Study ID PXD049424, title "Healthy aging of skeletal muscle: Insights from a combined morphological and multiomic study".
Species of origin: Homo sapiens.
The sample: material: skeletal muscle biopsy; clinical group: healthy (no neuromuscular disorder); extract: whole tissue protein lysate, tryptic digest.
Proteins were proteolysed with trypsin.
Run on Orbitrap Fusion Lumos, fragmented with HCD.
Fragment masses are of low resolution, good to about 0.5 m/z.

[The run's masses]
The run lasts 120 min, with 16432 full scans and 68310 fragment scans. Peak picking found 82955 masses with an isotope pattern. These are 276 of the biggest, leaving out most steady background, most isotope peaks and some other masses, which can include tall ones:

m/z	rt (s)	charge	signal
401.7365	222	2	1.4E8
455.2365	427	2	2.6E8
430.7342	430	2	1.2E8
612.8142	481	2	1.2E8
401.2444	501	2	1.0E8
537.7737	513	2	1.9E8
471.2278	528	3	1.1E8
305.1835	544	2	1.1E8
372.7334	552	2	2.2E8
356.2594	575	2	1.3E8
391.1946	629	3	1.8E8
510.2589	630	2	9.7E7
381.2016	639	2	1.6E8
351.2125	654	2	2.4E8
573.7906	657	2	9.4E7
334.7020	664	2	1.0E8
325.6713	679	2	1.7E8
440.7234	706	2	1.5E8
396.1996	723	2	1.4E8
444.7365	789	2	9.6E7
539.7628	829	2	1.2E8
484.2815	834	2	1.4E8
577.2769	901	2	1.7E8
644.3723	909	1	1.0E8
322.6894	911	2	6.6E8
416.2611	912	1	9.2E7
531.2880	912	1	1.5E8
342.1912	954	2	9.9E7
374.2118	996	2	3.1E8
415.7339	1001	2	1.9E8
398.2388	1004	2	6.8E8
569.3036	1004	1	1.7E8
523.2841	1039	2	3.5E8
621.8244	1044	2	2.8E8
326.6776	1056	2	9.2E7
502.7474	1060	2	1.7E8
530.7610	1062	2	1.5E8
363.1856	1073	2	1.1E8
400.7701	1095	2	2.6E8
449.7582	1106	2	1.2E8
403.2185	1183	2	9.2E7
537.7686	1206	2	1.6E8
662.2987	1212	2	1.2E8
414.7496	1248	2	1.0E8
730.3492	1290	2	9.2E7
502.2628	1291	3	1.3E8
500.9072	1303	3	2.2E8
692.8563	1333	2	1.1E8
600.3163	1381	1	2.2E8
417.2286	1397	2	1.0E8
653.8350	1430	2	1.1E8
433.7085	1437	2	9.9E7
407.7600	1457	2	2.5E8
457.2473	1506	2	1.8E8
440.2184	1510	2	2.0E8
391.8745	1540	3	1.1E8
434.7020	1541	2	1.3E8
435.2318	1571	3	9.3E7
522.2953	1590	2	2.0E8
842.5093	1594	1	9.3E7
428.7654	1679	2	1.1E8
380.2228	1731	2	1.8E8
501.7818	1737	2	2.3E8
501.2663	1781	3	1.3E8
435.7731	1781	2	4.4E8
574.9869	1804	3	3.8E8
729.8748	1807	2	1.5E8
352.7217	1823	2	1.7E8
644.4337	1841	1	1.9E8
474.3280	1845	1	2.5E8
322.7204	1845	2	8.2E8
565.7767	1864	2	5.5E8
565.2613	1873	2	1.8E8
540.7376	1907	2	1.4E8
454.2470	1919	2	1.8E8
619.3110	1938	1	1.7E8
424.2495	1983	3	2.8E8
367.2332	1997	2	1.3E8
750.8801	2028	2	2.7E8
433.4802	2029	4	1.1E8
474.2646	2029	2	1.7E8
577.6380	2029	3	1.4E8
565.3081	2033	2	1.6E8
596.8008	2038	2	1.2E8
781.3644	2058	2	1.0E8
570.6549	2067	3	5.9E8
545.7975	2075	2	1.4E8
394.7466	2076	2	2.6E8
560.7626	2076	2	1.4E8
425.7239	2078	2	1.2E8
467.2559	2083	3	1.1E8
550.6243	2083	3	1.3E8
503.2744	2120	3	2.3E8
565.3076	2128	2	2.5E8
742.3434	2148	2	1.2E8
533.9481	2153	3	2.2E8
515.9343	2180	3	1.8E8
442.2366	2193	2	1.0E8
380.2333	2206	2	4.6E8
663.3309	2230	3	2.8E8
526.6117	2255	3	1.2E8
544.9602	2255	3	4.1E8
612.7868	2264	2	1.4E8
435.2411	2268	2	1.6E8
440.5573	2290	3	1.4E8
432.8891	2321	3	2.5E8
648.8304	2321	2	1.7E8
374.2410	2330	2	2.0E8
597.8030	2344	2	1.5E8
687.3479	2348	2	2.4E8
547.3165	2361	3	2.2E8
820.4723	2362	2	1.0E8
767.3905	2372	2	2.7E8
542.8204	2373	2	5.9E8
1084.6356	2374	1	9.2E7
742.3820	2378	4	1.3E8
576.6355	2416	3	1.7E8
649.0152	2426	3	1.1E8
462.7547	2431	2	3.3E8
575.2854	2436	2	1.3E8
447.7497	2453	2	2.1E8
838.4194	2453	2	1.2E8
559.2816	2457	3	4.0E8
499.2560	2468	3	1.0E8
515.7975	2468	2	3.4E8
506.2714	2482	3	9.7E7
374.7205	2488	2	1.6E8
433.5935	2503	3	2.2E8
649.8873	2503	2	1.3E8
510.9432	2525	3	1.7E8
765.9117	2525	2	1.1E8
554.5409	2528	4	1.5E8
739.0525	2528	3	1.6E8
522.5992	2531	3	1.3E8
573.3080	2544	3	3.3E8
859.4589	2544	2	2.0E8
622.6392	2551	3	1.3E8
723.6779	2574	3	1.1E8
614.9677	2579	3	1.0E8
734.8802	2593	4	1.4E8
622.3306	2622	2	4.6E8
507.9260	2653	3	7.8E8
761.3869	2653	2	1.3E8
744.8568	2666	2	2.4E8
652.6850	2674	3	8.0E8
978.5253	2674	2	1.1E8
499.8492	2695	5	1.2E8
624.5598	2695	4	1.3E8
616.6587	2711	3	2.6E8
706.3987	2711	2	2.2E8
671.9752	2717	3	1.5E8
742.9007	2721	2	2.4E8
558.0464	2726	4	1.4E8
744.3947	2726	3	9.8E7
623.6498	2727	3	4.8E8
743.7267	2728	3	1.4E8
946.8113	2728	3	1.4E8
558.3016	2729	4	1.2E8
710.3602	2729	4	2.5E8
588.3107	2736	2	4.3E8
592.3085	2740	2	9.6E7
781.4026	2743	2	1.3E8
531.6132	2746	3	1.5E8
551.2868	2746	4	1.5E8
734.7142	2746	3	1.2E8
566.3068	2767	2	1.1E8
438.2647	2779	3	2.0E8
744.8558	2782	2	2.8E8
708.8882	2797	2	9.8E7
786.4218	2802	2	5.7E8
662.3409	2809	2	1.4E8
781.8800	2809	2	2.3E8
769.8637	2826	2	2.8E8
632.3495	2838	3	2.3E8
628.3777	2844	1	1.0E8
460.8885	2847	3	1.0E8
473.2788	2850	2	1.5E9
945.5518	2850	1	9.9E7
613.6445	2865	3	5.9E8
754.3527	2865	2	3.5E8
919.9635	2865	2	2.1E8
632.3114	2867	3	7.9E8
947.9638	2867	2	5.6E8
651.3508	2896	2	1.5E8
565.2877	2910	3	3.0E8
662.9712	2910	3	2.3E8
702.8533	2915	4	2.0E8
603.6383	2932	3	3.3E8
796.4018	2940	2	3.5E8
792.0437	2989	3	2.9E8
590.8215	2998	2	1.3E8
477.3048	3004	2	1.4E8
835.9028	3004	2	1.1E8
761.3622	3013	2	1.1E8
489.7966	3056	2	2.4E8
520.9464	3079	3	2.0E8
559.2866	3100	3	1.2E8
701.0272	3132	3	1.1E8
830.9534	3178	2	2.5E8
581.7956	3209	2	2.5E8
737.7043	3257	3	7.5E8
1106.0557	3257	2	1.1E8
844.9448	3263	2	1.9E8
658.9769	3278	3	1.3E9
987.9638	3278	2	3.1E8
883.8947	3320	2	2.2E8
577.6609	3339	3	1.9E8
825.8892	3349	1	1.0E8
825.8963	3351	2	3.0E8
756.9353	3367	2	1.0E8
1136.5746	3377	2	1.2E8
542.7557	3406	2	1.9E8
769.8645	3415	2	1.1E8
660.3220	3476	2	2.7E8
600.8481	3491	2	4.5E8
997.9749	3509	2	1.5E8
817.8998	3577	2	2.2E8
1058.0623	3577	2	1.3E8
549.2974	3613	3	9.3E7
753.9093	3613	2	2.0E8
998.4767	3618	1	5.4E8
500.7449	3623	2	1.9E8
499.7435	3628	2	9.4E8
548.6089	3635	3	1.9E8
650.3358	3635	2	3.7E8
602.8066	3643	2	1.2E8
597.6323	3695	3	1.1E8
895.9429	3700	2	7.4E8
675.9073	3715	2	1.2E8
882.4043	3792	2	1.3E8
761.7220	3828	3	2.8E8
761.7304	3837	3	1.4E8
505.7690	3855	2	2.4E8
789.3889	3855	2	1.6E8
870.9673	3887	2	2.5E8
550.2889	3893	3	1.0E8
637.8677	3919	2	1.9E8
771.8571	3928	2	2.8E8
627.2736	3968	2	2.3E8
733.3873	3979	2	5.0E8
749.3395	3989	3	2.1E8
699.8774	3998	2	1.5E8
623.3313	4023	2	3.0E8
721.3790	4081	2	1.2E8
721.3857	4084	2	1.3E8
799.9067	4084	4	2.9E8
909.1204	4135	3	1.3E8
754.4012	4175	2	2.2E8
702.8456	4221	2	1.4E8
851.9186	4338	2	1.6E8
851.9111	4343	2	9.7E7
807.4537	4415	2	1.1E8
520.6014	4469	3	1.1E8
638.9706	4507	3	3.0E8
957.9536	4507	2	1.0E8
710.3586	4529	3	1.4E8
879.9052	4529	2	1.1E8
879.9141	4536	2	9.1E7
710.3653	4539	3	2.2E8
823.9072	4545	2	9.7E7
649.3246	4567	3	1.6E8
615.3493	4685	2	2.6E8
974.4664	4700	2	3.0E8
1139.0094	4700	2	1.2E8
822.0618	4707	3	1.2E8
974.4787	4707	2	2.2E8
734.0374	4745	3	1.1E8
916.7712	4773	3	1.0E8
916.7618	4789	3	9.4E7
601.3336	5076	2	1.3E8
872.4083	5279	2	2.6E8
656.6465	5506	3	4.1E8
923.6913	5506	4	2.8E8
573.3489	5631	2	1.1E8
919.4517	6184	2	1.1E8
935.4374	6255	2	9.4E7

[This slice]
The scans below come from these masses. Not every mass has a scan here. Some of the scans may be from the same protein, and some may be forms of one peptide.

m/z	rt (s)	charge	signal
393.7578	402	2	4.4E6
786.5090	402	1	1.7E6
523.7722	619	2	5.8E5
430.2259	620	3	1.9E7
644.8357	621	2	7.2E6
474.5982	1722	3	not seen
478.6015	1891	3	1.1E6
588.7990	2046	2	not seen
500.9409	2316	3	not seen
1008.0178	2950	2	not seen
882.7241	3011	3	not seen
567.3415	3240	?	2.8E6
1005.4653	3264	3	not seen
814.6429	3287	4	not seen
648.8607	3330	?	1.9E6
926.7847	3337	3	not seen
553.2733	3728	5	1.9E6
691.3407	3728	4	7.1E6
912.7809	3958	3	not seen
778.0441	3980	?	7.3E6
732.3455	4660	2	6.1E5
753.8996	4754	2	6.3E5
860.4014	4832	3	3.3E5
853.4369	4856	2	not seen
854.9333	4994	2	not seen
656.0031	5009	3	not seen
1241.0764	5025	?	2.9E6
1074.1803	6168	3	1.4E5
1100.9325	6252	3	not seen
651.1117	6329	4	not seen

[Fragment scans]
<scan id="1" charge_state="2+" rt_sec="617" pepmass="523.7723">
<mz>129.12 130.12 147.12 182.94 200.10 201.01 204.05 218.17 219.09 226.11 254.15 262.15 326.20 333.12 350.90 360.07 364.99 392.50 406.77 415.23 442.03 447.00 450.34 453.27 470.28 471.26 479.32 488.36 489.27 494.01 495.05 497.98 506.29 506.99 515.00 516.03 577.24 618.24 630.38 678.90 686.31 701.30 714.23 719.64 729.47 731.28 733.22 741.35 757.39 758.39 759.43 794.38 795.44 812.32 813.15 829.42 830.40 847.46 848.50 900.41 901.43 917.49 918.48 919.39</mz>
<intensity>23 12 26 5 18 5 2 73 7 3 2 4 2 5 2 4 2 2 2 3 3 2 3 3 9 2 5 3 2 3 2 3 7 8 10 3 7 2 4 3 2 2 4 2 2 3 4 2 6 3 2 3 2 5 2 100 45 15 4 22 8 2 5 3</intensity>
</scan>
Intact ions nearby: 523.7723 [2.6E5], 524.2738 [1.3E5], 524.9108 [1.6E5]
What each peak is: 147.12: y1, 218.17: y2, 333.12: y3, 577.24: y5, 847.46: y7, 200.10: b2, 470.28: b4, 829.42: b7, 900.41: b8, 129.12: y1-H2O, 453.27: b4-NH3, 812.32: b7-NH3, 515.00: prec-H2O++, 471.26: b4 isotope, 813.15: b7-NH3 isotope, 830.40: b7 isotope, 848.50: y7 isotope, 901.43: b8 isotope
Call: AQNRPFDAK
Confidence: very strong

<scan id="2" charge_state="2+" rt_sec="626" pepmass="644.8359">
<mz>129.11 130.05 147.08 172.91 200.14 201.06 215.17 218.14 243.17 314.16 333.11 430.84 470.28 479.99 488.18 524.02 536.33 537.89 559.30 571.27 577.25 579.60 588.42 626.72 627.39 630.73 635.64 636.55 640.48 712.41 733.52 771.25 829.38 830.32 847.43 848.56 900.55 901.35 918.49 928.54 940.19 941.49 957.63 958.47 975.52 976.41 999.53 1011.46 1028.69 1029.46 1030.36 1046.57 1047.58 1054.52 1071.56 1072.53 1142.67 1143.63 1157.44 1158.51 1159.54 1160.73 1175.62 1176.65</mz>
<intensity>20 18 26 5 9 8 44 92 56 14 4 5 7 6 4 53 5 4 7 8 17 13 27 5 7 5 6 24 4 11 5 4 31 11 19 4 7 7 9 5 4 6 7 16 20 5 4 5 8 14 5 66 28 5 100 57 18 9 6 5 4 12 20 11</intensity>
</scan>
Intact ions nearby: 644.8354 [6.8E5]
Compared with scan 1, this peptide measures about 242.13 Da heavier. The two peak together, so the shorter may have broken off the longer in the ion source. Shared peaks include scan 1's y1, y2, y3, y5 and y7. Shifted by that mass: that scan's b4 to 712.41 (b6 here), b7 to 1071.56 (b9 here), b8 to 1142.67 (b10 here).
What each peak is: 147.08: y1, 218.14: y2, 333.11: y3, 577.25: y5, 733.52: y6, 847.43: y7, 975.52: y8, 488.18: y8++, 1046.57: y9, 524.02: y9++, 1175.62: y10, 588.42: y10++, 243.17: b2, 314.16: b3, 712.41: b6, 1071.56: b9, 536.33: b9++, 1142.67: b10, 129.11: y1-H2O, 200.14: y2-H2O, 559.30: y5-H2O, 957.63: y8-H2O, 958.47: y8-NH3, 1029.46: y9-NH3, 1054.52: b9-NH3, 215.17: a2, 928.54: a8, 848.56: y7 isotope, 976.41: y8 isotope, 1030.36: y9-NH3 isotope, 1047.58: y9 isotope, 1072.53: b9 isotope, 1143.63: b10 isotope, 1176.65: y10 isotope
Call: IEAQNRPFDAK
Confidence: very strong

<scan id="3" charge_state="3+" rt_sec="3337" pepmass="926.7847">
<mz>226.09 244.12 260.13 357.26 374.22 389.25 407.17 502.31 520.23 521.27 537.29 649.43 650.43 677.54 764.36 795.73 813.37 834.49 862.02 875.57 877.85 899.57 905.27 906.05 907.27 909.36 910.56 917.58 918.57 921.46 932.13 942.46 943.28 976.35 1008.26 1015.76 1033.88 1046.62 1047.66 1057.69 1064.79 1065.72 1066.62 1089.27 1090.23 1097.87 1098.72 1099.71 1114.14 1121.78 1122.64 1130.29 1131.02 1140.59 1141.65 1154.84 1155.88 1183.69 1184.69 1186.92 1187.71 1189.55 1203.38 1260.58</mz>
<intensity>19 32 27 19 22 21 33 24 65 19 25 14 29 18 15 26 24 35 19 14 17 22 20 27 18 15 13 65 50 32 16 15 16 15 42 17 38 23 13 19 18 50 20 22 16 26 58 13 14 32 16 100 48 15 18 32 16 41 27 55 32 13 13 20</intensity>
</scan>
What each peak is: 260.13: y2, 374.22: y3, 537.29: y4, 650.43: y5, 917.58: y8, 1046.62: y9, 1183.69: y10, 942.46: y16++, 1008.26: y17++, 1065.72: y18++, 1130.29: y19++, 1186.92: y20++, 834.49: y21+++, 407.17: b3, 520.23: b4, 764.36: b6, 1015.76: b17++, 1121.78: b19++, 1203.38: b20++, 357.26: y3-NH3, 899.57: y8-H2O, 389.25: b3-H2O, 502.31: b4-H2O, 521.27: b4 isotope, 1047.66: y9 isotope, 1184.69: y10 isotope
Call: YDKIEDMAMM(ox)THLHEPAVLYNLK
Confidence: weak
Alternative assignments: YDKIEDMAM(ox)MTHLHEPAVLYNLK - weak
Localization is not certain.

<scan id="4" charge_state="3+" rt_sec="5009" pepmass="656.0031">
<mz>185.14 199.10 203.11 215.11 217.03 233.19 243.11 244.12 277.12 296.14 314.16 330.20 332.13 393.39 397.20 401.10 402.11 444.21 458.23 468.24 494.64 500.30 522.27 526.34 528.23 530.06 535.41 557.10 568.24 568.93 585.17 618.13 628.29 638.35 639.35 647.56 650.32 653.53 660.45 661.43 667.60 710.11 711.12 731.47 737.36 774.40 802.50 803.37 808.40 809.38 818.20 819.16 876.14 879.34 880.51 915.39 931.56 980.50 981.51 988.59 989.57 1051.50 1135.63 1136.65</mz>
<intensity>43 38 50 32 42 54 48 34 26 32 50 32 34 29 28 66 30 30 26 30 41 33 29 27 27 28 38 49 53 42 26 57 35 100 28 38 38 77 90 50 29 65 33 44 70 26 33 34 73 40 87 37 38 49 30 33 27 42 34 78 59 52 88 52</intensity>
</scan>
What each peak is: 660.45: y5, 731.47: y6, 802.50: y7, 931.56: y8, 988.59: y9, 1135.63: y10, 568.24: y10++, 618.13: y11++, 653.53: y12++, 710.11: y13++, 774.40: y14++, 818.20: y15++, 217.03: b2, 332.13: b3, 199.10: b2-H2O, 314.16: b3-H2O, 650.32: prec-H2O+++, 661.43: y5 isotope, 989.57: y9 isotope, 1136.65: y10 isotope
Call: (ac)-SSDSELAVFGEAAPFLRK
Confidence: very strong

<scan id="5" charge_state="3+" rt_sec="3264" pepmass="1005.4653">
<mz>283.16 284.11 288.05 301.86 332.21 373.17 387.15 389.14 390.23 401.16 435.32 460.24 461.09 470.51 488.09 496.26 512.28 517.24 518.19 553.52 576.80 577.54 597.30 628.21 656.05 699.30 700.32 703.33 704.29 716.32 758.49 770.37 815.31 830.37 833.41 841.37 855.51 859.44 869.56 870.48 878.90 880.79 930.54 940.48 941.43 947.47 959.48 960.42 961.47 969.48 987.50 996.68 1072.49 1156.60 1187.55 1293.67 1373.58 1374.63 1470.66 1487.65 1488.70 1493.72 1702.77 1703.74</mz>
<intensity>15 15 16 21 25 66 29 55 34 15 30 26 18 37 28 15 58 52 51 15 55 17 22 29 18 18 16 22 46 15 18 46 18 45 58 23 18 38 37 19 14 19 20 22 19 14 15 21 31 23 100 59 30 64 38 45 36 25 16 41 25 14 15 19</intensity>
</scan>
What each peak is: 373.17: y3, 488.09: y4, 716.32: y6, 830.37: y7, 959.48: y8, 1072.49: y9, 1187.55: y10, 1373.58: y12, 1487.65: y13, 1702.77: y15, 987.50: y18++, 628.21: b5, 699.30: b6, 770.37: b7, 869.56: b8, 435.32: b8++, 940.48: b9, 1470.66: y13-NH3, 870.48: b8 isotope, 1374.63: y12 isotope, 1488.70: y13 isotope, 1703.74: y15 isotope
Call: (ac)-AQKEEAAVATEAASQNGEDLENLDDPEK
Confidence: very strong

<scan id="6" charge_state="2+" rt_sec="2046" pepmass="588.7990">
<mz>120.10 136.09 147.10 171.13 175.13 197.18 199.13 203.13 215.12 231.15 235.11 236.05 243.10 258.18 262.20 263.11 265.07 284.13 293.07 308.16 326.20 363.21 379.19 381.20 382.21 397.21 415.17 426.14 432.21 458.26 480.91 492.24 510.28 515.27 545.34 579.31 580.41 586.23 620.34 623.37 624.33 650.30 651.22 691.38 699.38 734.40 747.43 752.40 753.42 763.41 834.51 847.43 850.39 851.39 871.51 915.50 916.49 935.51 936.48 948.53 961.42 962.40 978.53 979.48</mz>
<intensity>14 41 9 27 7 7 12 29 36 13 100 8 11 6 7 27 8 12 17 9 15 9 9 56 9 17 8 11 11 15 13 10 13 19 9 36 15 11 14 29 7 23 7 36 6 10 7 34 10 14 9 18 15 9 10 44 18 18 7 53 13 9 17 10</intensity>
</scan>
What each peak is: 147.10: y1, 262.20: y2, 432.21: y4, 545.34: y5, 747.43: y7, 850.39: y8, 978.53: y9, 199.13: b2, 915.50: b9, 415.17: y4-NH3, 961.42: y9-NH3, 171.13: a2, 579.31: prec-H2O++, 851.39: y8 isotope, 916.49: b9 isotope, 962.40: y9-NH3 isotope, 979.48: y9 isotope
Call: VVQCSDLGLDK
Confidence: strong

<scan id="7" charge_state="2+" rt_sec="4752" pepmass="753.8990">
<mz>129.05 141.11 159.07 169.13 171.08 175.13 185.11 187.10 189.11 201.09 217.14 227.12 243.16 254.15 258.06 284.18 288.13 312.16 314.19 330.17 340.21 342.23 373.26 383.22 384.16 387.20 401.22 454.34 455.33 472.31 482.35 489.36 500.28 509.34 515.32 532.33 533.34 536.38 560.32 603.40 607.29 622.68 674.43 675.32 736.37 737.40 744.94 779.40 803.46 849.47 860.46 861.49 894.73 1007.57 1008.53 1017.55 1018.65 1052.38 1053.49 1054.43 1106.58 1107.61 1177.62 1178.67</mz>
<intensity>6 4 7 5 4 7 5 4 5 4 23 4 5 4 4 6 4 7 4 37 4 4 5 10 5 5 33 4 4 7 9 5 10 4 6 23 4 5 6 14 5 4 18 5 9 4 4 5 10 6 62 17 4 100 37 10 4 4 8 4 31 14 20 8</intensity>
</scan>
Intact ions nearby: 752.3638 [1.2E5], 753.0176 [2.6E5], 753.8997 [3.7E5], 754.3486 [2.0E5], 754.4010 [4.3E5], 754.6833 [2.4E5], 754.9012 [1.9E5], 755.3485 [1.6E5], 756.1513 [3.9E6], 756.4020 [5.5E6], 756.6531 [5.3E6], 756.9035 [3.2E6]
What each peak is: 175.13: y1, 288.13: y2, 532.33: y4, 603.40: y5, 674.43: y6, 803.46: y7, 860.46: y8, 1007.57: y9, 1106.58: y10, 1177.62: y11, 217.14: b2, 330.17: b3, 401.22: b4, 500.28: b5, 515.32: y4-NH3, 312.16: b3-H2O, 383.22: b4-H2O, 482.35: b5-H2O, 189.11: a2, 373.26: a4, 472.31: a5, 744.94: prec-H2O++, 533.34: y4 isotope, 675.32: y6 isotope, 861.49: y8 isotope, 1008.53: y9 isotope, 1107.61: y10 isotope, 1178.67: y11 isotope
Call: SELAVFGEAAPFLR
Confidence: very strong

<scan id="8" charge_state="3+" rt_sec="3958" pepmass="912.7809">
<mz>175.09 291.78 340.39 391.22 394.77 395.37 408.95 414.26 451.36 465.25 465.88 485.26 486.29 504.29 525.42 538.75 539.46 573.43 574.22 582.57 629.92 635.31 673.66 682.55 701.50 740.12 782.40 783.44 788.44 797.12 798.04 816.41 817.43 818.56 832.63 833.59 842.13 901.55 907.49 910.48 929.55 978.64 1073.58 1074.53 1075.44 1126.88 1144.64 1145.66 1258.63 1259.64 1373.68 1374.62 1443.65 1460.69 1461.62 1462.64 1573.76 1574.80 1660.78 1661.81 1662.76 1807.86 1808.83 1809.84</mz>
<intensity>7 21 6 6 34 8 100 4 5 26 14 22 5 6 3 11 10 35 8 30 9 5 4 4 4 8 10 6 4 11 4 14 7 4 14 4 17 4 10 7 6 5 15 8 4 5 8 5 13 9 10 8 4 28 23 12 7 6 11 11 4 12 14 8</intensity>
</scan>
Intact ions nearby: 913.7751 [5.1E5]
What each peak is: 175.09: y1, 391.22: y3, 504.29: y4, 635.31: y5, 782.40: y6, 910.48: y7, 1073.58: y8, 1144.64: y9, 1258.63: y10, 1373.68: y11, 1460.69: y12, 1573.76: y13, 1660.78: y14, 1807.86: y15, 1126.88: y19++, 414.26: b3, 485.26: b4, 291.78: b5++, 340.39: b6++, 816.41: b7, 408.95: b7++, 929.55: b8, 465.25: b8++, 538.75: b9++, 582.57: b10++, 682.55: b12++, 740.12: b13++, 797.12: b14++, 832.63: b15++, 1443.65: y12-NH3, 901.55: a8, 629.92: y10++ or b11-H2O++, 783.44: y6 isotope, 817.43: b7 isotope, 1074.53: y8 isotope, 1259.64: y10 isotope, 1374.62: y11 isotope, 1461.62: y12 isotope, 1661.81: y14 isotope, 1808.83: y15 isotope
Call: RQEAPPHIFSISDNAYQFMLTDR
Confidence: very strong

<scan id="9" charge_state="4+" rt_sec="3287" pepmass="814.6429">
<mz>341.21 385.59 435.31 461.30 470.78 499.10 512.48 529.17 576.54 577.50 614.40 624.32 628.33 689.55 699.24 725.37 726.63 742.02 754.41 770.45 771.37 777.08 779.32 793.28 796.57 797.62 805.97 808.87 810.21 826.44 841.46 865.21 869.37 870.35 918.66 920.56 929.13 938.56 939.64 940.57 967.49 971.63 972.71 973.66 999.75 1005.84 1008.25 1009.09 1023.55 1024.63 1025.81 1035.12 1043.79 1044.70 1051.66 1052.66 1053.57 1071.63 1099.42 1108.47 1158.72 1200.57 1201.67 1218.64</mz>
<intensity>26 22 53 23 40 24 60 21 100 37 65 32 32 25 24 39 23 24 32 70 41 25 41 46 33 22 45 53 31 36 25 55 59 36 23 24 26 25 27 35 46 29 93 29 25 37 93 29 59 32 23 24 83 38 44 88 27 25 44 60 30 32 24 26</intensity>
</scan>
Compared with scan 5, the neutral mass is about 241.17 Da heavier. The peaks in common include that scan's b5, b6, b7, b8, b8++ and b9. Shifted by that mass, divided by the ion's charge: scan 5's y3 to 614.40 (y5 here), y7 to 1071.63 (y9 here), y8 to 1200.57 (y10 here), y18++ to 1108.47 (y20++ here).
What each peak is: 614.40: y5, 1071.63: y9, 1200.57: y10, 865.21: y15++, 929.13: y16++, 972.71: y17++, 1008.25: y18++, 1043.79: y19++, 1108.47: y20++, 1158.72: y21++, 796.57: y22+++, 1005.84: y28+++, 499.10: b4, 628.33: b5, 699.24: b6, 770.45: b7, 385.59: b7++, 869.37: b8, 435.31: b8++, 940.57: b9, 470.78: b9++, 810.21: prec-H2O++++, 771.37: b7 isotope, 870.35: b8 isotope, 1201.67: y10 isotope
Call: (ac)-AQKEEAAVATEAASQNGEDLENLDDPEKLK
Confidence: very strong

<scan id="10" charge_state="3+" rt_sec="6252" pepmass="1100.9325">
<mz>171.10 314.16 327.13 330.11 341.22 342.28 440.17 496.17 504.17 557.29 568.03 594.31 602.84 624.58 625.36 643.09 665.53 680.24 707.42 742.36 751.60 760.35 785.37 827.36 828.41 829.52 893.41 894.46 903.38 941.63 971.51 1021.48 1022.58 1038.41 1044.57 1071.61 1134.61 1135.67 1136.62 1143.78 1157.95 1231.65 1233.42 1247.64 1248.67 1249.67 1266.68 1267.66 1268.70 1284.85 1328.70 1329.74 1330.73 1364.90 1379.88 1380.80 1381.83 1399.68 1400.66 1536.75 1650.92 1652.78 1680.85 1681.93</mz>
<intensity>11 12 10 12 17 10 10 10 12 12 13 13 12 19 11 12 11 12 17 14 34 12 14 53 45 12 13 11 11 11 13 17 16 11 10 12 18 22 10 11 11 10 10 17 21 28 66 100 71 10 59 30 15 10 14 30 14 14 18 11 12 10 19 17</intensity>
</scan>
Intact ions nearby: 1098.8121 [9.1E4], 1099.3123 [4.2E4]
What each peak is: 827.36: y7, 1266.68: y11, 1379.88: y12, 1650.92: y15, 594.31: b5, 707.42: b6, 893.41: b8, 1021.48: b9, 1134.61: b10, 568.03: b10++, 1247.64: b11, 624.58: b11++, 1536.75: b14, 1248.67: y11-H2O, 1249.67: y11-NH3
Call: HLTEILGEQLLSTTLDGVLPTQLPSPEELR as its M+1 isotope
Confidence: strong

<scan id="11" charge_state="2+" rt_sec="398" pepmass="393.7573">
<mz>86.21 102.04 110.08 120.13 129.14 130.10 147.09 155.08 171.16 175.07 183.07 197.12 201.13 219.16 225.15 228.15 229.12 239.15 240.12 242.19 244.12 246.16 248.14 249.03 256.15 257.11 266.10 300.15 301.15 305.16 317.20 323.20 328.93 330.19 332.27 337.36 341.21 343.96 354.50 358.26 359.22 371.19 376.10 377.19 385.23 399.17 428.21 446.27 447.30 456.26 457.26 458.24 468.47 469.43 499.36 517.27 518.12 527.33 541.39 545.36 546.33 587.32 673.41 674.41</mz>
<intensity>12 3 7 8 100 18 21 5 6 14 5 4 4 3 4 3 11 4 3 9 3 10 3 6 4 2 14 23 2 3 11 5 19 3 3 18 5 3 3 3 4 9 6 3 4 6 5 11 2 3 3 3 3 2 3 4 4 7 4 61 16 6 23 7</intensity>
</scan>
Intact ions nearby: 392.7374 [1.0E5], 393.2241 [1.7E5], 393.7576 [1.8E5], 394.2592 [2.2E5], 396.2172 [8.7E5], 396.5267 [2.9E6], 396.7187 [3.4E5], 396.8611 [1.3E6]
What each peak is: 147.09: y1, 246.16: y2, 317.20: y3, 446.27: y4, 545.36: y5, 673.41: y6, 337.36: y6++, 242.19: b2, 341.21: b3, 541.39: b5, 129.14: y1-H2O, 228.15: y2-H2O, 229.12: y2-NH3, 300.15: y3-NH3, 428.21: y4-H2O, 527.33: y5-H2O, 225.15: b2-NH3, 323.20: b3-H2O, 447.30: y4 isotope, 546.33: y5 isotope, 674.41: y6 isotope
Call: LKVEAVK
Confidence: strong

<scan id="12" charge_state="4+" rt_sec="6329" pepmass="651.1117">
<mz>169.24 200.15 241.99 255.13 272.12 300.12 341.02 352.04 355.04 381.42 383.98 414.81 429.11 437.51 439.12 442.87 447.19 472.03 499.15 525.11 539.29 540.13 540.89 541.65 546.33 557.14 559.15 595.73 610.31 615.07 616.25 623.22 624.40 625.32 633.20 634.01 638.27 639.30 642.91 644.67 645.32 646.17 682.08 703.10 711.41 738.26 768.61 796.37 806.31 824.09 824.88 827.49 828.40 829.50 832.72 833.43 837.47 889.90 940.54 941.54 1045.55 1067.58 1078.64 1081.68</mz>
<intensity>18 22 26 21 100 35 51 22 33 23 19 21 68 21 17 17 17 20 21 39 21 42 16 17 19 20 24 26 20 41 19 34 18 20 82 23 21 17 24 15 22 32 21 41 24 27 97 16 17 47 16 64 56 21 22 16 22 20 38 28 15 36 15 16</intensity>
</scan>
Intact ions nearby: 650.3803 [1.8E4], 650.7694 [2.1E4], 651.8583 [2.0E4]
What each peak is: 447.19: y4, 546.33: y5, 827.49: y8, 940.54: y9, 539.29: y10++, 703.10: y13++, 768.61: y14++, 832.72: y15++, 1067.58: y20++, 300.12: b2, 525.11: b5, 711.41: b7, 806.31: b8-H2O, 272.12: a2, 941.54: y9 isotope
Call: WLPAGDALLQMITIHLPSPVTAQK as its M+1 isotope
Confidence: strong

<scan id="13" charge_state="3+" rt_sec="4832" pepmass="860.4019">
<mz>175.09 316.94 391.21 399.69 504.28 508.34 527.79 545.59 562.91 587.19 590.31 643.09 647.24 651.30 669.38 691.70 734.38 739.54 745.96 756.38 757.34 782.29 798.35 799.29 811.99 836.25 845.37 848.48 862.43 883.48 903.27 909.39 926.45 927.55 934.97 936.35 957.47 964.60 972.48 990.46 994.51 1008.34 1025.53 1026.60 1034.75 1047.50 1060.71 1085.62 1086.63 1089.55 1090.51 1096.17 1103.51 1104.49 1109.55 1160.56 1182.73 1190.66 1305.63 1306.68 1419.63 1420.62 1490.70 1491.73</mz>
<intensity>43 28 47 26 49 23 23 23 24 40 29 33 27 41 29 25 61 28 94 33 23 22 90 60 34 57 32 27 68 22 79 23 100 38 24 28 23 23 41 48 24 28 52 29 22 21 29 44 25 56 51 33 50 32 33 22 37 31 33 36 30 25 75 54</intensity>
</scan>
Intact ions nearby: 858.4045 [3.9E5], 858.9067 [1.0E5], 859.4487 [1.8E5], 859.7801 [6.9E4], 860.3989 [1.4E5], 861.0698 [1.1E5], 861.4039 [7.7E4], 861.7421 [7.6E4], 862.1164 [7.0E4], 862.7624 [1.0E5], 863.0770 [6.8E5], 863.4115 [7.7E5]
Compared with scan 8, the neutral mass is about 157.14 Da lighter. Recurring here: that scan's y1, y3 and y4.
What each peak is: 175.09: y1, 391.21: y3, 504.28: y4, 651.30: y5, 798.35: y6, 399.69: y6++, 926.45: y7, 1089.55: y8, 545.59: y8++, 1160.56: y9, 756.38: b7, 990.46: b9, 1103.51: b10, 1190.66: b11, 1305.63: b12, 1419.63: b13, 1490.70: b14, 745.96: b14++, 909.39: y7-NH3, 972.48: b9-H2O, 799.29: y6 isotope, 927.55: y7 isotope, 1104.49: b10 isotope, 1420.62: b13 isotope, 1491.73: b14 isotope
Call: (pyro)-QEAPPHIFSISDNAYQFM(ox)LTDR
Confidence: very strong

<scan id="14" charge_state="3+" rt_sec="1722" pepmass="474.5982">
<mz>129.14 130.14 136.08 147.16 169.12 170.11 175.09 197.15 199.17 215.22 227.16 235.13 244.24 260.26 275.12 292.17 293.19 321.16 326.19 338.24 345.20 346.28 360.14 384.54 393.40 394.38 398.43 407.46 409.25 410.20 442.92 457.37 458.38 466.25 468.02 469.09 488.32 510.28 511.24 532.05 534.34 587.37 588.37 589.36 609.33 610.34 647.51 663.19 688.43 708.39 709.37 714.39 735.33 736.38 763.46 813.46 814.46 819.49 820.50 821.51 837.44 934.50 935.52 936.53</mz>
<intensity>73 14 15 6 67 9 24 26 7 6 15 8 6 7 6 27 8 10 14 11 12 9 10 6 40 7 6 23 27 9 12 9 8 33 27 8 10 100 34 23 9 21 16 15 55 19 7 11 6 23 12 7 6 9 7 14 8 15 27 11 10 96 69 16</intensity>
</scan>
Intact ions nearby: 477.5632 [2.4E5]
What each peak is: 175.09: y1, 338.24: y2, 409.25: y3, 510.28: y4, 609.33: y5, 708.39: y6, 837.44: y7, 934.50: y8, 468.02: y8++, 532.05: y9++, 663.19: y11++, 197.15: b2, 360.14: b3, 488.32: b4, 714.39: b6, 813.46: b7, 407.46: b7++, 321.16: y2-NH3, 398.43: b7-H2O++, 169.12: a2, 136.08: Y immonium, 410.20: y3 isotope, 511.24: y4 isotope, 610.34: y5 isotope, 709.37: y6 isotope, 814.46: b7 isotope, 935.52: y8 isotope
Call: PVYKPEVVTAYR
Confidence: very strong

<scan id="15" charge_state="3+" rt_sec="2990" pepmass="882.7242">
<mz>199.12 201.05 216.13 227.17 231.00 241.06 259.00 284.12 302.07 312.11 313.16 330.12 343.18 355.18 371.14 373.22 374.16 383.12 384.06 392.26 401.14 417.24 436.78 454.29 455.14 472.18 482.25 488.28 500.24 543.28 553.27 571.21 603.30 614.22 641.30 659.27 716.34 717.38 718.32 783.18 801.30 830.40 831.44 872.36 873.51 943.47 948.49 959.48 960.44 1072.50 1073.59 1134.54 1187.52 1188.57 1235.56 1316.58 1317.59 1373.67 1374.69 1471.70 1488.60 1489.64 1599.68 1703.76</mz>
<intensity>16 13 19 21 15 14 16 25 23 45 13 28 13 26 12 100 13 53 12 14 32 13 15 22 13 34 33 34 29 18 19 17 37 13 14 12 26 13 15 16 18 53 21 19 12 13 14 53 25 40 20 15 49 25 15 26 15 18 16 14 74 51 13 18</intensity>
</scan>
Relative to scan 5, the neutral mass is about 368.22 Da lighter. The peaks in common include that scan's y3, y4, y6, y7, y8, y9, y10 and y12.
What each peak is: 373.22: y3, 488.28: y4, 603.30: y5, 716.34: y6, 830.40: y7, 959.48: y8, 1072.50: y9, 1187.52: y10, 1316.58: y11, 1373.67: y12, 1488.60: y13, 1703.76: y15, 259.00: b2, 330.12: b3, 401.14: b4, 201.05: b4++, 500.24: b5, 571.21: b6, 801.30: b8, 872.36: b9, 436.78: b9++, 943.47: b10, 355.18: y3-H2O, 1599.68: y14-NH3, 241.06: b2-H2O, 312.11: b3-H2O, 383.12: b4-H2O, 482.25: b5-H2O, 553.27: b6-H2O, 231.00: a2, 543.28: a6, 302.07: a3 or y5++, 472.18: b10++ or a5, 374.16: y3 isotope, 384.06: b4-H2O isotope, 717.38: y6 isotope, 831.44: y7 isotope, 873.51: b9 isotope, 960.44: y8 isotope, 1073.59: y9 isotope, 1188.57: y10 isotope, 1317.59: y11 isotope, 1374.69: y12 isotope, 1489.64: y13 isotope
Call: EEAAVATEAASQN(deam)GEDLENLDDPEK
Confidence: strong

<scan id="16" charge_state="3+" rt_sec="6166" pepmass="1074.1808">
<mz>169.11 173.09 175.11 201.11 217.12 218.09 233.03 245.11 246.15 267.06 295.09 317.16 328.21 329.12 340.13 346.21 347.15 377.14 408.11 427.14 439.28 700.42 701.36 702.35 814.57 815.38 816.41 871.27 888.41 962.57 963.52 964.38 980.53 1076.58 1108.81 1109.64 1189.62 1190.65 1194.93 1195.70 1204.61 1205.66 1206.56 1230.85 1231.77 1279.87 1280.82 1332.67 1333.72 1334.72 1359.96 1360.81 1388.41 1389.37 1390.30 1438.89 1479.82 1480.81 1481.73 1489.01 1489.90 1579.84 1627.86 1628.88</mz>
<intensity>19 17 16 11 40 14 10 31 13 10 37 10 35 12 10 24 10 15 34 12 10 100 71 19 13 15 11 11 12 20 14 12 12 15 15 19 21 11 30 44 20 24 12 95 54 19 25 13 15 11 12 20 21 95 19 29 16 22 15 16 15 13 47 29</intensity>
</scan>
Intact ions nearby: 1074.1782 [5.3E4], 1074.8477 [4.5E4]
What each peak is: none made
Call: no reliable match

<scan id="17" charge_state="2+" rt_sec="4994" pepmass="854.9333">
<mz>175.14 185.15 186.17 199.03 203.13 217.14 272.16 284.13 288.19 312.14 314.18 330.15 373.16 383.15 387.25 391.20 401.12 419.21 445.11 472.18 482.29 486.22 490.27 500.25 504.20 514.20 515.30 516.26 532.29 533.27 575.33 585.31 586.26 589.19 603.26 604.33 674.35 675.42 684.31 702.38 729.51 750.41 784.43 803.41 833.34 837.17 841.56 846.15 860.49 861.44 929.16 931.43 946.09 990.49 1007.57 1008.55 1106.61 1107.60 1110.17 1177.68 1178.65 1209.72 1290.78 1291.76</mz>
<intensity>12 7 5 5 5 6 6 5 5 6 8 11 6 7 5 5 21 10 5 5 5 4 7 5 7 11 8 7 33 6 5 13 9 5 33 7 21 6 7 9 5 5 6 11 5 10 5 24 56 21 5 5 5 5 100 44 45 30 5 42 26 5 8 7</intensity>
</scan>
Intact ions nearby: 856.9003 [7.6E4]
Relative to scan 7, the neutral mass is about 202.07 Da heavier. The peaks in common include scan 7's y2, y7, y8, y9, y10 and y11. Shifted by that mass: that scan's b2 to 419.21 (b4 here), b4 to 603.26 (b6 here), b5 to 702.38 (b7 here).
What each peak is: 288.19: y2, 803.41: y7, 860.49: y8, 1007.57: y9, 1106.61: y10, 1177.68: y11, 1290.78: y12, 203.13: b2, 419.21: b4, 603.26: b6, 702.38: b7, 990.49: y9-NH3, 185.15: b2-H2O, 272.16: b3-H2O, 401.12: b4-H2O, 514.20: b5-H2O, 585.31: b6-H2O, 684.31: b7-H2O, 391.20: a4, 575.33: a6, 175.14: y1 or a2, 532.29: b5 or y4, 674.35: y6 or a7, 846.15: prec-H2O++, 604.33: b6 isotope, 861.44: y8 isotope, 1008.55: y9 isotope, 1107.60: y10 isotope, 1178.65: y11 isotope, 1291.76: y12 isotope
Call: SDSELAVFGEAAPFLR
Confidence: very strong

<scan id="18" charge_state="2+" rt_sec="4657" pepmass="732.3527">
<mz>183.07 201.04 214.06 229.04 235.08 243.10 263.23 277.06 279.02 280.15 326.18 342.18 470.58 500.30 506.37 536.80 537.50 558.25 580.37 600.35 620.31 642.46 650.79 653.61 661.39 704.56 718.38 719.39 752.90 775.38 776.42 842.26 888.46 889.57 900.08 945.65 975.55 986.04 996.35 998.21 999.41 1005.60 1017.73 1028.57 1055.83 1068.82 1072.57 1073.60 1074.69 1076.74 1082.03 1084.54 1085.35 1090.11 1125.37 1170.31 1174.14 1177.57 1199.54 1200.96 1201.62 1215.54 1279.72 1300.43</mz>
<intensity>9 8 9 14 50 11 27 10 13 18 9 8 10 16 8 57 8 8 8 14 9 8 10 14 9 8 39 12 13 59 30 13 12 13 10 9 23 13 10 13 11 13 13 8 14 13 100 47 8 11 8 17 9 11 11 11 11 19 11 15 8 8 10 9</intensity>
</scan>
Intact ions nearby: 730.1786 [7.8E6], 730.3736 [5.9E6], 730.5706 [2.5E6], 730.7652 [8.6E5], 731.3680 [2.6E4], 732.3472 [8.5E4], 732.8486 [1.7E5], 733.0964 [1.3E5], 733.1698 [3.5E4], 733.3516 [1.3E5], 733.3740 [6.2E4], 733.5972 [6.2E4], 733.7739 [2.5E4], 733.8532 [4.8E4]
What each peak is: 718.38: y6, 775.38: y7, 888.46: y8, 975.55: y9, 1072.57: y10, 536.80: y10++, 1201.62: y11, 263.23: b2, 558.25: b5-H2O, 235.08: a2, 719.39: y6 isotope, 776.42: y7 isotope, 1073.60: y10 isotope
Call: DFEPSLGPVCPFR
Confidence: strong

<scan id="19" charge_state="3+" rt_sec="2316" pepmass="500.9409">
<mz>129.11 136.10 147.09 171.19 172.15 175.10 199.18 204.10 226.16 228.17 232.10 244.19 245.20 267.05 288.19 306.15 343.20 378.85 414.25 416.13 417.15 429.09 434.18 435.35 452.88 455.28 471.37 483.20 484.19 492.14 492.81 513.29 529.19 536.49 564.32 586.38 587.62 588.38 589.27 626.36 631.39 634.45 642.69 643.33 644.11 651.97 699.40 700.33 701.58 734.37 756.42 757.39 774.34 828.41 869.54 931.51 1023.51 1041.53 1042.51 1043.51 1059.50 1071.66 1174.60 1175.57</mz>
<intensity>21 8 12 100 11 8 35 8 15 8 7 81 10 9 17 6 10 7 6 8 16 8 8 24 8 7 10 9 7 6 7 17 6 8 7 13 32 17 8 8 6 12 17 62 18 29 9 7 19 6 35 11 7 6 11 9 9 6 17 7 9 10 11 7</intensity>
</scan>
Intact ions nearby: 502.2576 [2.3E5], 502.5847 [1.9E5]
Against scan 6, the neutral mass is about 324.22 Da heavier. Shared peaks include that scan's b2 and y1. Shifted by that mass: that scan's y2 to 586.38 (y5 here), y4 to 756.42 (y7 here), y5 to 869.54 (y8 here), y7 to 1071.66 (y10 here), y8 to 1174.60 (y11 here).
What each peak is: 147.09: y1, 244.19: y2, 343.20: y3, 471.37: y4, 586.38: y5, 699.40: y6, 756.42: y7, 378.85: y7++, 869.54: y8, 435.35: y8++, 492.81: y9++, 1071.66: y10, 536.49: y10++, 1174.60: y11, 587.62: y11++, 651.97: y12++, 701.58: y13++, 199.18: b2, 129.11: y1-H2O, 226.16: y2-H2O, 171.19: a2, 643.33: y12-H2O++ or y12-NH3++, 757.39: y7 isotope, 1175.57: y11 isotope
Call: VVQCSDLGLDKVPK
Confidence: strong

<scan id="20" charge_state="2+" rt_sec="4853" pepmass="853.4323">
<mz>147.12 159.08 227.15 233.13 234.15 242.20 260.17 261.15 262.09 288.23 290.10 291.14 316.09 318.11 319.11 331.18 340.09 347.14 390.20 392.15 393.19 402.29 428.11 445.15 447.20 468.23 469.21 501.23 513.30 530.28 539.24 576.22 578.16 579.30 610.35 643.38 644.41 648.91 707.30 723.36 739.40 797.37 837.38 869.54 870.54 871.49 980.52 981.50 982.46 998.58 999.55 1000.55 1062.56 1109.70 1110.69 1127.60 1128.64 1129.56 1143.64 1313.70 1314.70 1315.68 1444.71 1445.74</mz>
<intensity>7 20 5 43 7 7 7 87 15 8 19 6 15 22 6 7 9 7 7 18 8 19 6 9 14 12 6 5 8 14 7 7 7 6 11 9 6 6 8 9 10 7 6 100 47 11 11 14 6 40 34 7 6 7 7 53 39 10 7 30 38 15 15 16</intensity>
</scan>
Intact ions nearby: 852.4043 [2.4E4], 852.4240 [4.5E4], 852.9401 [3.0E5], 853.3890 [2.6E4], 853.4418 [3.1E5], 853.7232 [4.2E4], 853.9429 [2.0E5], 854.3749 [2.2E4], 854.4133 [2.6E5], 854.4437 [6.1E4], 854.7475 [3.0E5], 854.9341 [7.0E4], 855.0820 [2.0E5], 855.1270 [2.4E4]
What each peak is: 147.12: y1, 260.17: y2, 331.18: y3, 402.29: y4, 530.28: y5, 643.38: y6, 869.54: y8, 998.58: y9, 1127.60: y10, 1313.70: y11, 1444.71: y12, 723.36: y12++, 261.15: b2, 392.15: b3, 578.16: b4, 707.30: b5, 1062.56: b8, 1445.74: b12, 242.20: y2-H2O, 513.30: y5-NH3, 980.52: y9-H2O, 981.50: y9-NH3, 1109.70: y10-H2O, 1110.69: y10-NH3, 233.13: a2, 159.08: W immonium, 870.54: y8 isotope, 982.46: y9-NH3 isotope, 1128.64: y10 isotope
Call: LFMWEEPEIQAALK as its M+1 isotope
Confidence: moderate

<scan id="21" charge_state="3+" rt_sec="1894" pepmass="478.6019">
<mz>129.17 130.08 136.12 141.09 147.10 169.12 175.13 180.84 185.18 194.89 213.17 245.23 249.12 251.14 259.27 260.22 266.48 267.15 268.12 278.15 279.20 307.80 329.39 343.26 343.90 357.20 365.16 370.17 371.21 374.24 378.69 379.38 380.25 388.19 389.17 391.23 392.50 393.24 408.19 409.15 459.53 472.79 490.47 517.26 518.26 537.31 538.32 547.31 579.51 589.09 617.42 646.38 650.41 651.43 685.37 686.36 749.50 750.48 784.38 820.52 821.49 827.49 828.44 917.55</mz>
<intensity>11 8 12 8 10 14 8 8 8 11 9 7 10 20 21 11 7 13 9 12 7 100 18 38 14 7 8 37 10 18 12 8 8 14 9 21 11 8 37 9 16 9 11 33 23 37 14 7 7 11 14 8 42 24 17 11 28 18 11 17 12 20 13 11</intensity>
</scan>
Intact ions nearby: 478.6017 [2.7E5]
What each peak is: 147.10: y1, 260.22: y2, 374.24: y3, 537.31: y4, 650.41: y5, 749.50: y6, 820.52: y7, 917.55: y8, 459.53: y8++, 251.14: b2, 388.19: b3, 194.89: b3++, 517.26: b4, 259.27: b4++, 307.80: b5++, 685.37: b6, 343.26: b6++, 784.38: b7, 357.20: y3-NH3, 370.17: b3-H2O, 472.79: prec-H2O+++, 136.12: Y immonium, 371.21: b3-H2O isotope, 538.32: y4 isotope, 821.49: y7 isotope
Call: HLHEPAVLYNLK
Confidence: very strong

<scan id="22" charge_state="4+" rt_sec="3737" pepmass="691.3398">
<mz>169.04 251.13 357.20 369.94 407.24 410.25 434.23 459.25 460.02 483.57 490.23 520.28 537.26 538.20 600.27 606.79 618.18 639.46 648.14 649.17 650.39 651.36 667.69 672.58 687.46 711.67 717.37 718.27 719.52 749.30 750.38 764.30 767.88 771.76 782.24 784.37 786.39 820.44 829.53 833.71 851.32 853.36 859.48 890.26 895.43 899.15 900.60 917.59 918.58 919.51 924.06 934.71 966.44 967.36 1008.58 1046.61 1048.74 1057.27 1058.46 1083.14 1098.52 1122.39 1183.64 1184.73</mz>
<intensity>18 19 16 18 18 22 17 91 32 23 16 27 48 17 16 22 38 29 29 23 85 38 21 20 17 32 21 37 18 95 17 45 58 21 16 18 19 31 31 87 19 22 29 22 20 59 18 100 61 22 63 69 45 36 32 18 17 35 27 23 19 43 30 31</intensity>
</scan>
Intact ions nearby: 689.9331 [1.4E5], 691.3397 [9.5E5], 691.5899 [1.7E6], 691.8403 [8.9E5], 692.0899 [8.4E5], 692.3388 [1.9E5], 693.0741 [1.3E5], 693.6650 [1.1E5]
Relative to scan 21, the neutral mass is about 1328.55 Da heavier. The peaks in common include that scan's y4, y5, y6, y7, y8 and y8++.
What each peak is: 537.26: y4, 650.39: y5, 749.30: y6, 820.44: y7, 917.59: y8, 459.25: y8++, 1046.61: y9, 1183.64: y10, 717.37: y12++, 767.88: y13++, 833.71: y14++, 899.15: y15++, 934.71: y16++, 1122.39: y19++, 407.24: b3, 520.28: b4, 764.30: b6, 895.43: b7, 966.44: b8, 357.20: y3-NH3, 251.13: a2, 1057.27: b18++ or y18++, 538.20: y4 isotope, 651.36: y5 isotope, 750.38: y6 isotope, 918.58: y8 isotope
Call: YDKIEDMAMMTHLHEPAVLYNLK
Confidence: very strong

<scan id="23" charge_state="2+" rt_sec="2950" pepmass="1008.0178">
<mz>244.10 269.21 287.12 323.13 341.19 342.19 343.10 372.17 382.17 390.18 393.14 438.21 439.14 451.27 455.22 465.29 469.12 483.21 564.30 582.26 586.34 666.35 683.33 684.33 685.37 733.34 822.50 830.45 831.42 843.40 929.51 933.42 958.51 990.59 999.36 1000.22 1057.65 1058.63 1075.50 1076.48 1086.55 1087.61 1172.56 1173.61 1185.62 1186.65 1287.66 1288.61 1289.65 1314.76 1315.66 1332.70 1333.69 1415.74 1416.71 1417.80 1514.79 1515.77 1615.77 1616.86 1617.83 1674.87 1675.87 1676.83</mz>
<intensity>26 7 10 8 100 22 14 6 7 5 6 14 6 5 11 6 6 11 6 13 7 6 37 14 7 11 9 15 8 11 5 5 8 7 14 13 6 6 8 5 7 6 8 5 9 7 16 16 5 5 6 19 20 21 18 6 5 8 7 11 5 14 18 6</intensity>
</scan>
What each peak is: 244.10: y2, 341.19: y3, 455.22: y4, 586.34: y5, 683.33: y6, 830.45: y7, 929.51: y8, 1057.65: y9, 1172.56: y10, 1287.66: y11, 1415.74: y12, 1514.79: y13, 1615.77: y14, 287.12: b4, 843.40: b9, 958.51: b10, 1086.55: b11, 1185.62: b12, 1332.70: b13, 1674.87: b16, 323.13: y3-H2O, 438.21: y4-NH3, 666.35: y6-NH3, 269.21: b4-H2O, 382.17: b5-H2O, 483.21: b6-H2O, 582.26: b7-H2O, 1314.76: b13-H2O, 1315.66: b13-NH3, 372.17: a5, 1058.63: a11, 684.33: y6 isotope, 831.42: y7 isotope, 1087.61: b11 isotope, 1173.61: y10 isotope, 1186.65: b12 isotope, 1288.61: y11 isotope, 1333.69: b13 isotope, 1416.71: y12 isotope, 1675.87: b16 isotope
Call: GGATLTVKDDQVFPMNPPK
Confidence: very strong

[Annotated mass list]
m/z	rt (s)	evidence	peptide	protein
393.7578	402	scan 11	LKVEAVK	-
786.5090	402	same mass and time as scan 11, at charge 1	LKVEAVK	-
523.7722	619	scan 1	AQNRPFDAK	MYH2
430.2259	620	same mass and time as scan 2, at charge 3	IEAQNRPFDAK	MYH2
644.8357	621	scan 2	IEAQNRPFDAK	MYH2
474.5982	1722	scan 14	PVYKPEVVTAYR	MYH2
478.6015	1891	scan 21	HLHEPAVLYNLK	MYH2 (or a close relative)
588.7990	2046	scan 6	VVQCSDLGLDK	DCN
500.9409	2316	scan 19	VVQCSDLGLDKVPK	DCN
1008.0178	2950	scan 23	GGATLTVKDDQVFPMNPPK	MYH2
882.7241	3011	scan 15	EEAAVATEAASQN(deam)GEDLENLDDPEK	APOBEC2
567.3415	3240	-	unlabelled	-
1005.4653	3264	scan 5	(ac)-AQKEEAAVATEAASQNGEDLENLDDPEK	APOBEC2
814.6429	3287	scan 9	(ac)-AQKEEAAVATEAASQNGEDLENLDDPEKLK	APOBEC2
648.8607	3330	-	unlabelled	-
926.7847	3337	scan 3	YDKIEDMAMM(ox)THLHEPAVLYNLK (site uncertain)	MYH2 (or a close relative)
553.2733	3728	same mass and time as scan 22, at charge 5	YDKIEDMAMMTHLHEPAVLYNLK	MYH2 (or a close relative)
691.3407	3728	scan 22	YDKIEDMAMMTHLHEPAVLYNLK	MYH2 (or a close relative)
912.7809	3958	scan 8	RQEAPPHIFSISDNAYQFMLTDR	MYH2 (or a close relative)
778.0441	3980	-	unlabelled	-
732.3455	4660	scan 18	DFEPSLGPVCPFR	DCN
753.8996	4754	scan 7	SELAVFGEAAPFLR	MYH2
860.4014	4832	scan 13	(pyro)-QEAPPHIFSISDNAYQFM(ox)LTDR	MYH2 (or a close relative)
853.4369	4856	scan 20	LFMWEEPEIQAALK as its M+1 isotope (uncertain)	APOBEC2, if the peptide is right
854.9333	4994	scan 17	SDSELAVFGEAAPFLR	MYH2
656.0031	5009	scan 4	(ac)-SSDSELAVFGEAAPFLRK	MYH2
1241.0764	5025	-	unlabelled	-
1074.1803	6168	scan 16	unlabelled	-
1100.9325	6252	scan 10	HLTEILGEQLLSTTLDGVLPTQLPSPEELR as its M+1 isotope	PLCD4
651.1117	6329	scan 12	WLPAGDALLQMITIHLPSPVTAQK as its M+1 isotope	EEF2

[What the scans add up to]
- Scans 1, 2, 3, 4, 7, 8, 13, 14, 17, 21, 22 and 23: 11 peptides of Myosin-2 (MYH2, Q9UKX2). These scans cover residues 2-19, 25-35, 66-107, 133-144 and 148-170 of its 1941 residues. 4 of the peptides could also come from a close relative.
- Scans 5, 9 and 15: 3 peptides of C->U-editing enzyme APOBEC-2 (APOBEC2, Q9Y235). These scans cover residues 2-31 of its 224 residues. Scan 20 may belong here too.
- Scans 6, 18 and 19: 3 peptides of Decorin (DCN, P07585). These scans cover residues 45-57 and 64-77 of its 359 residues.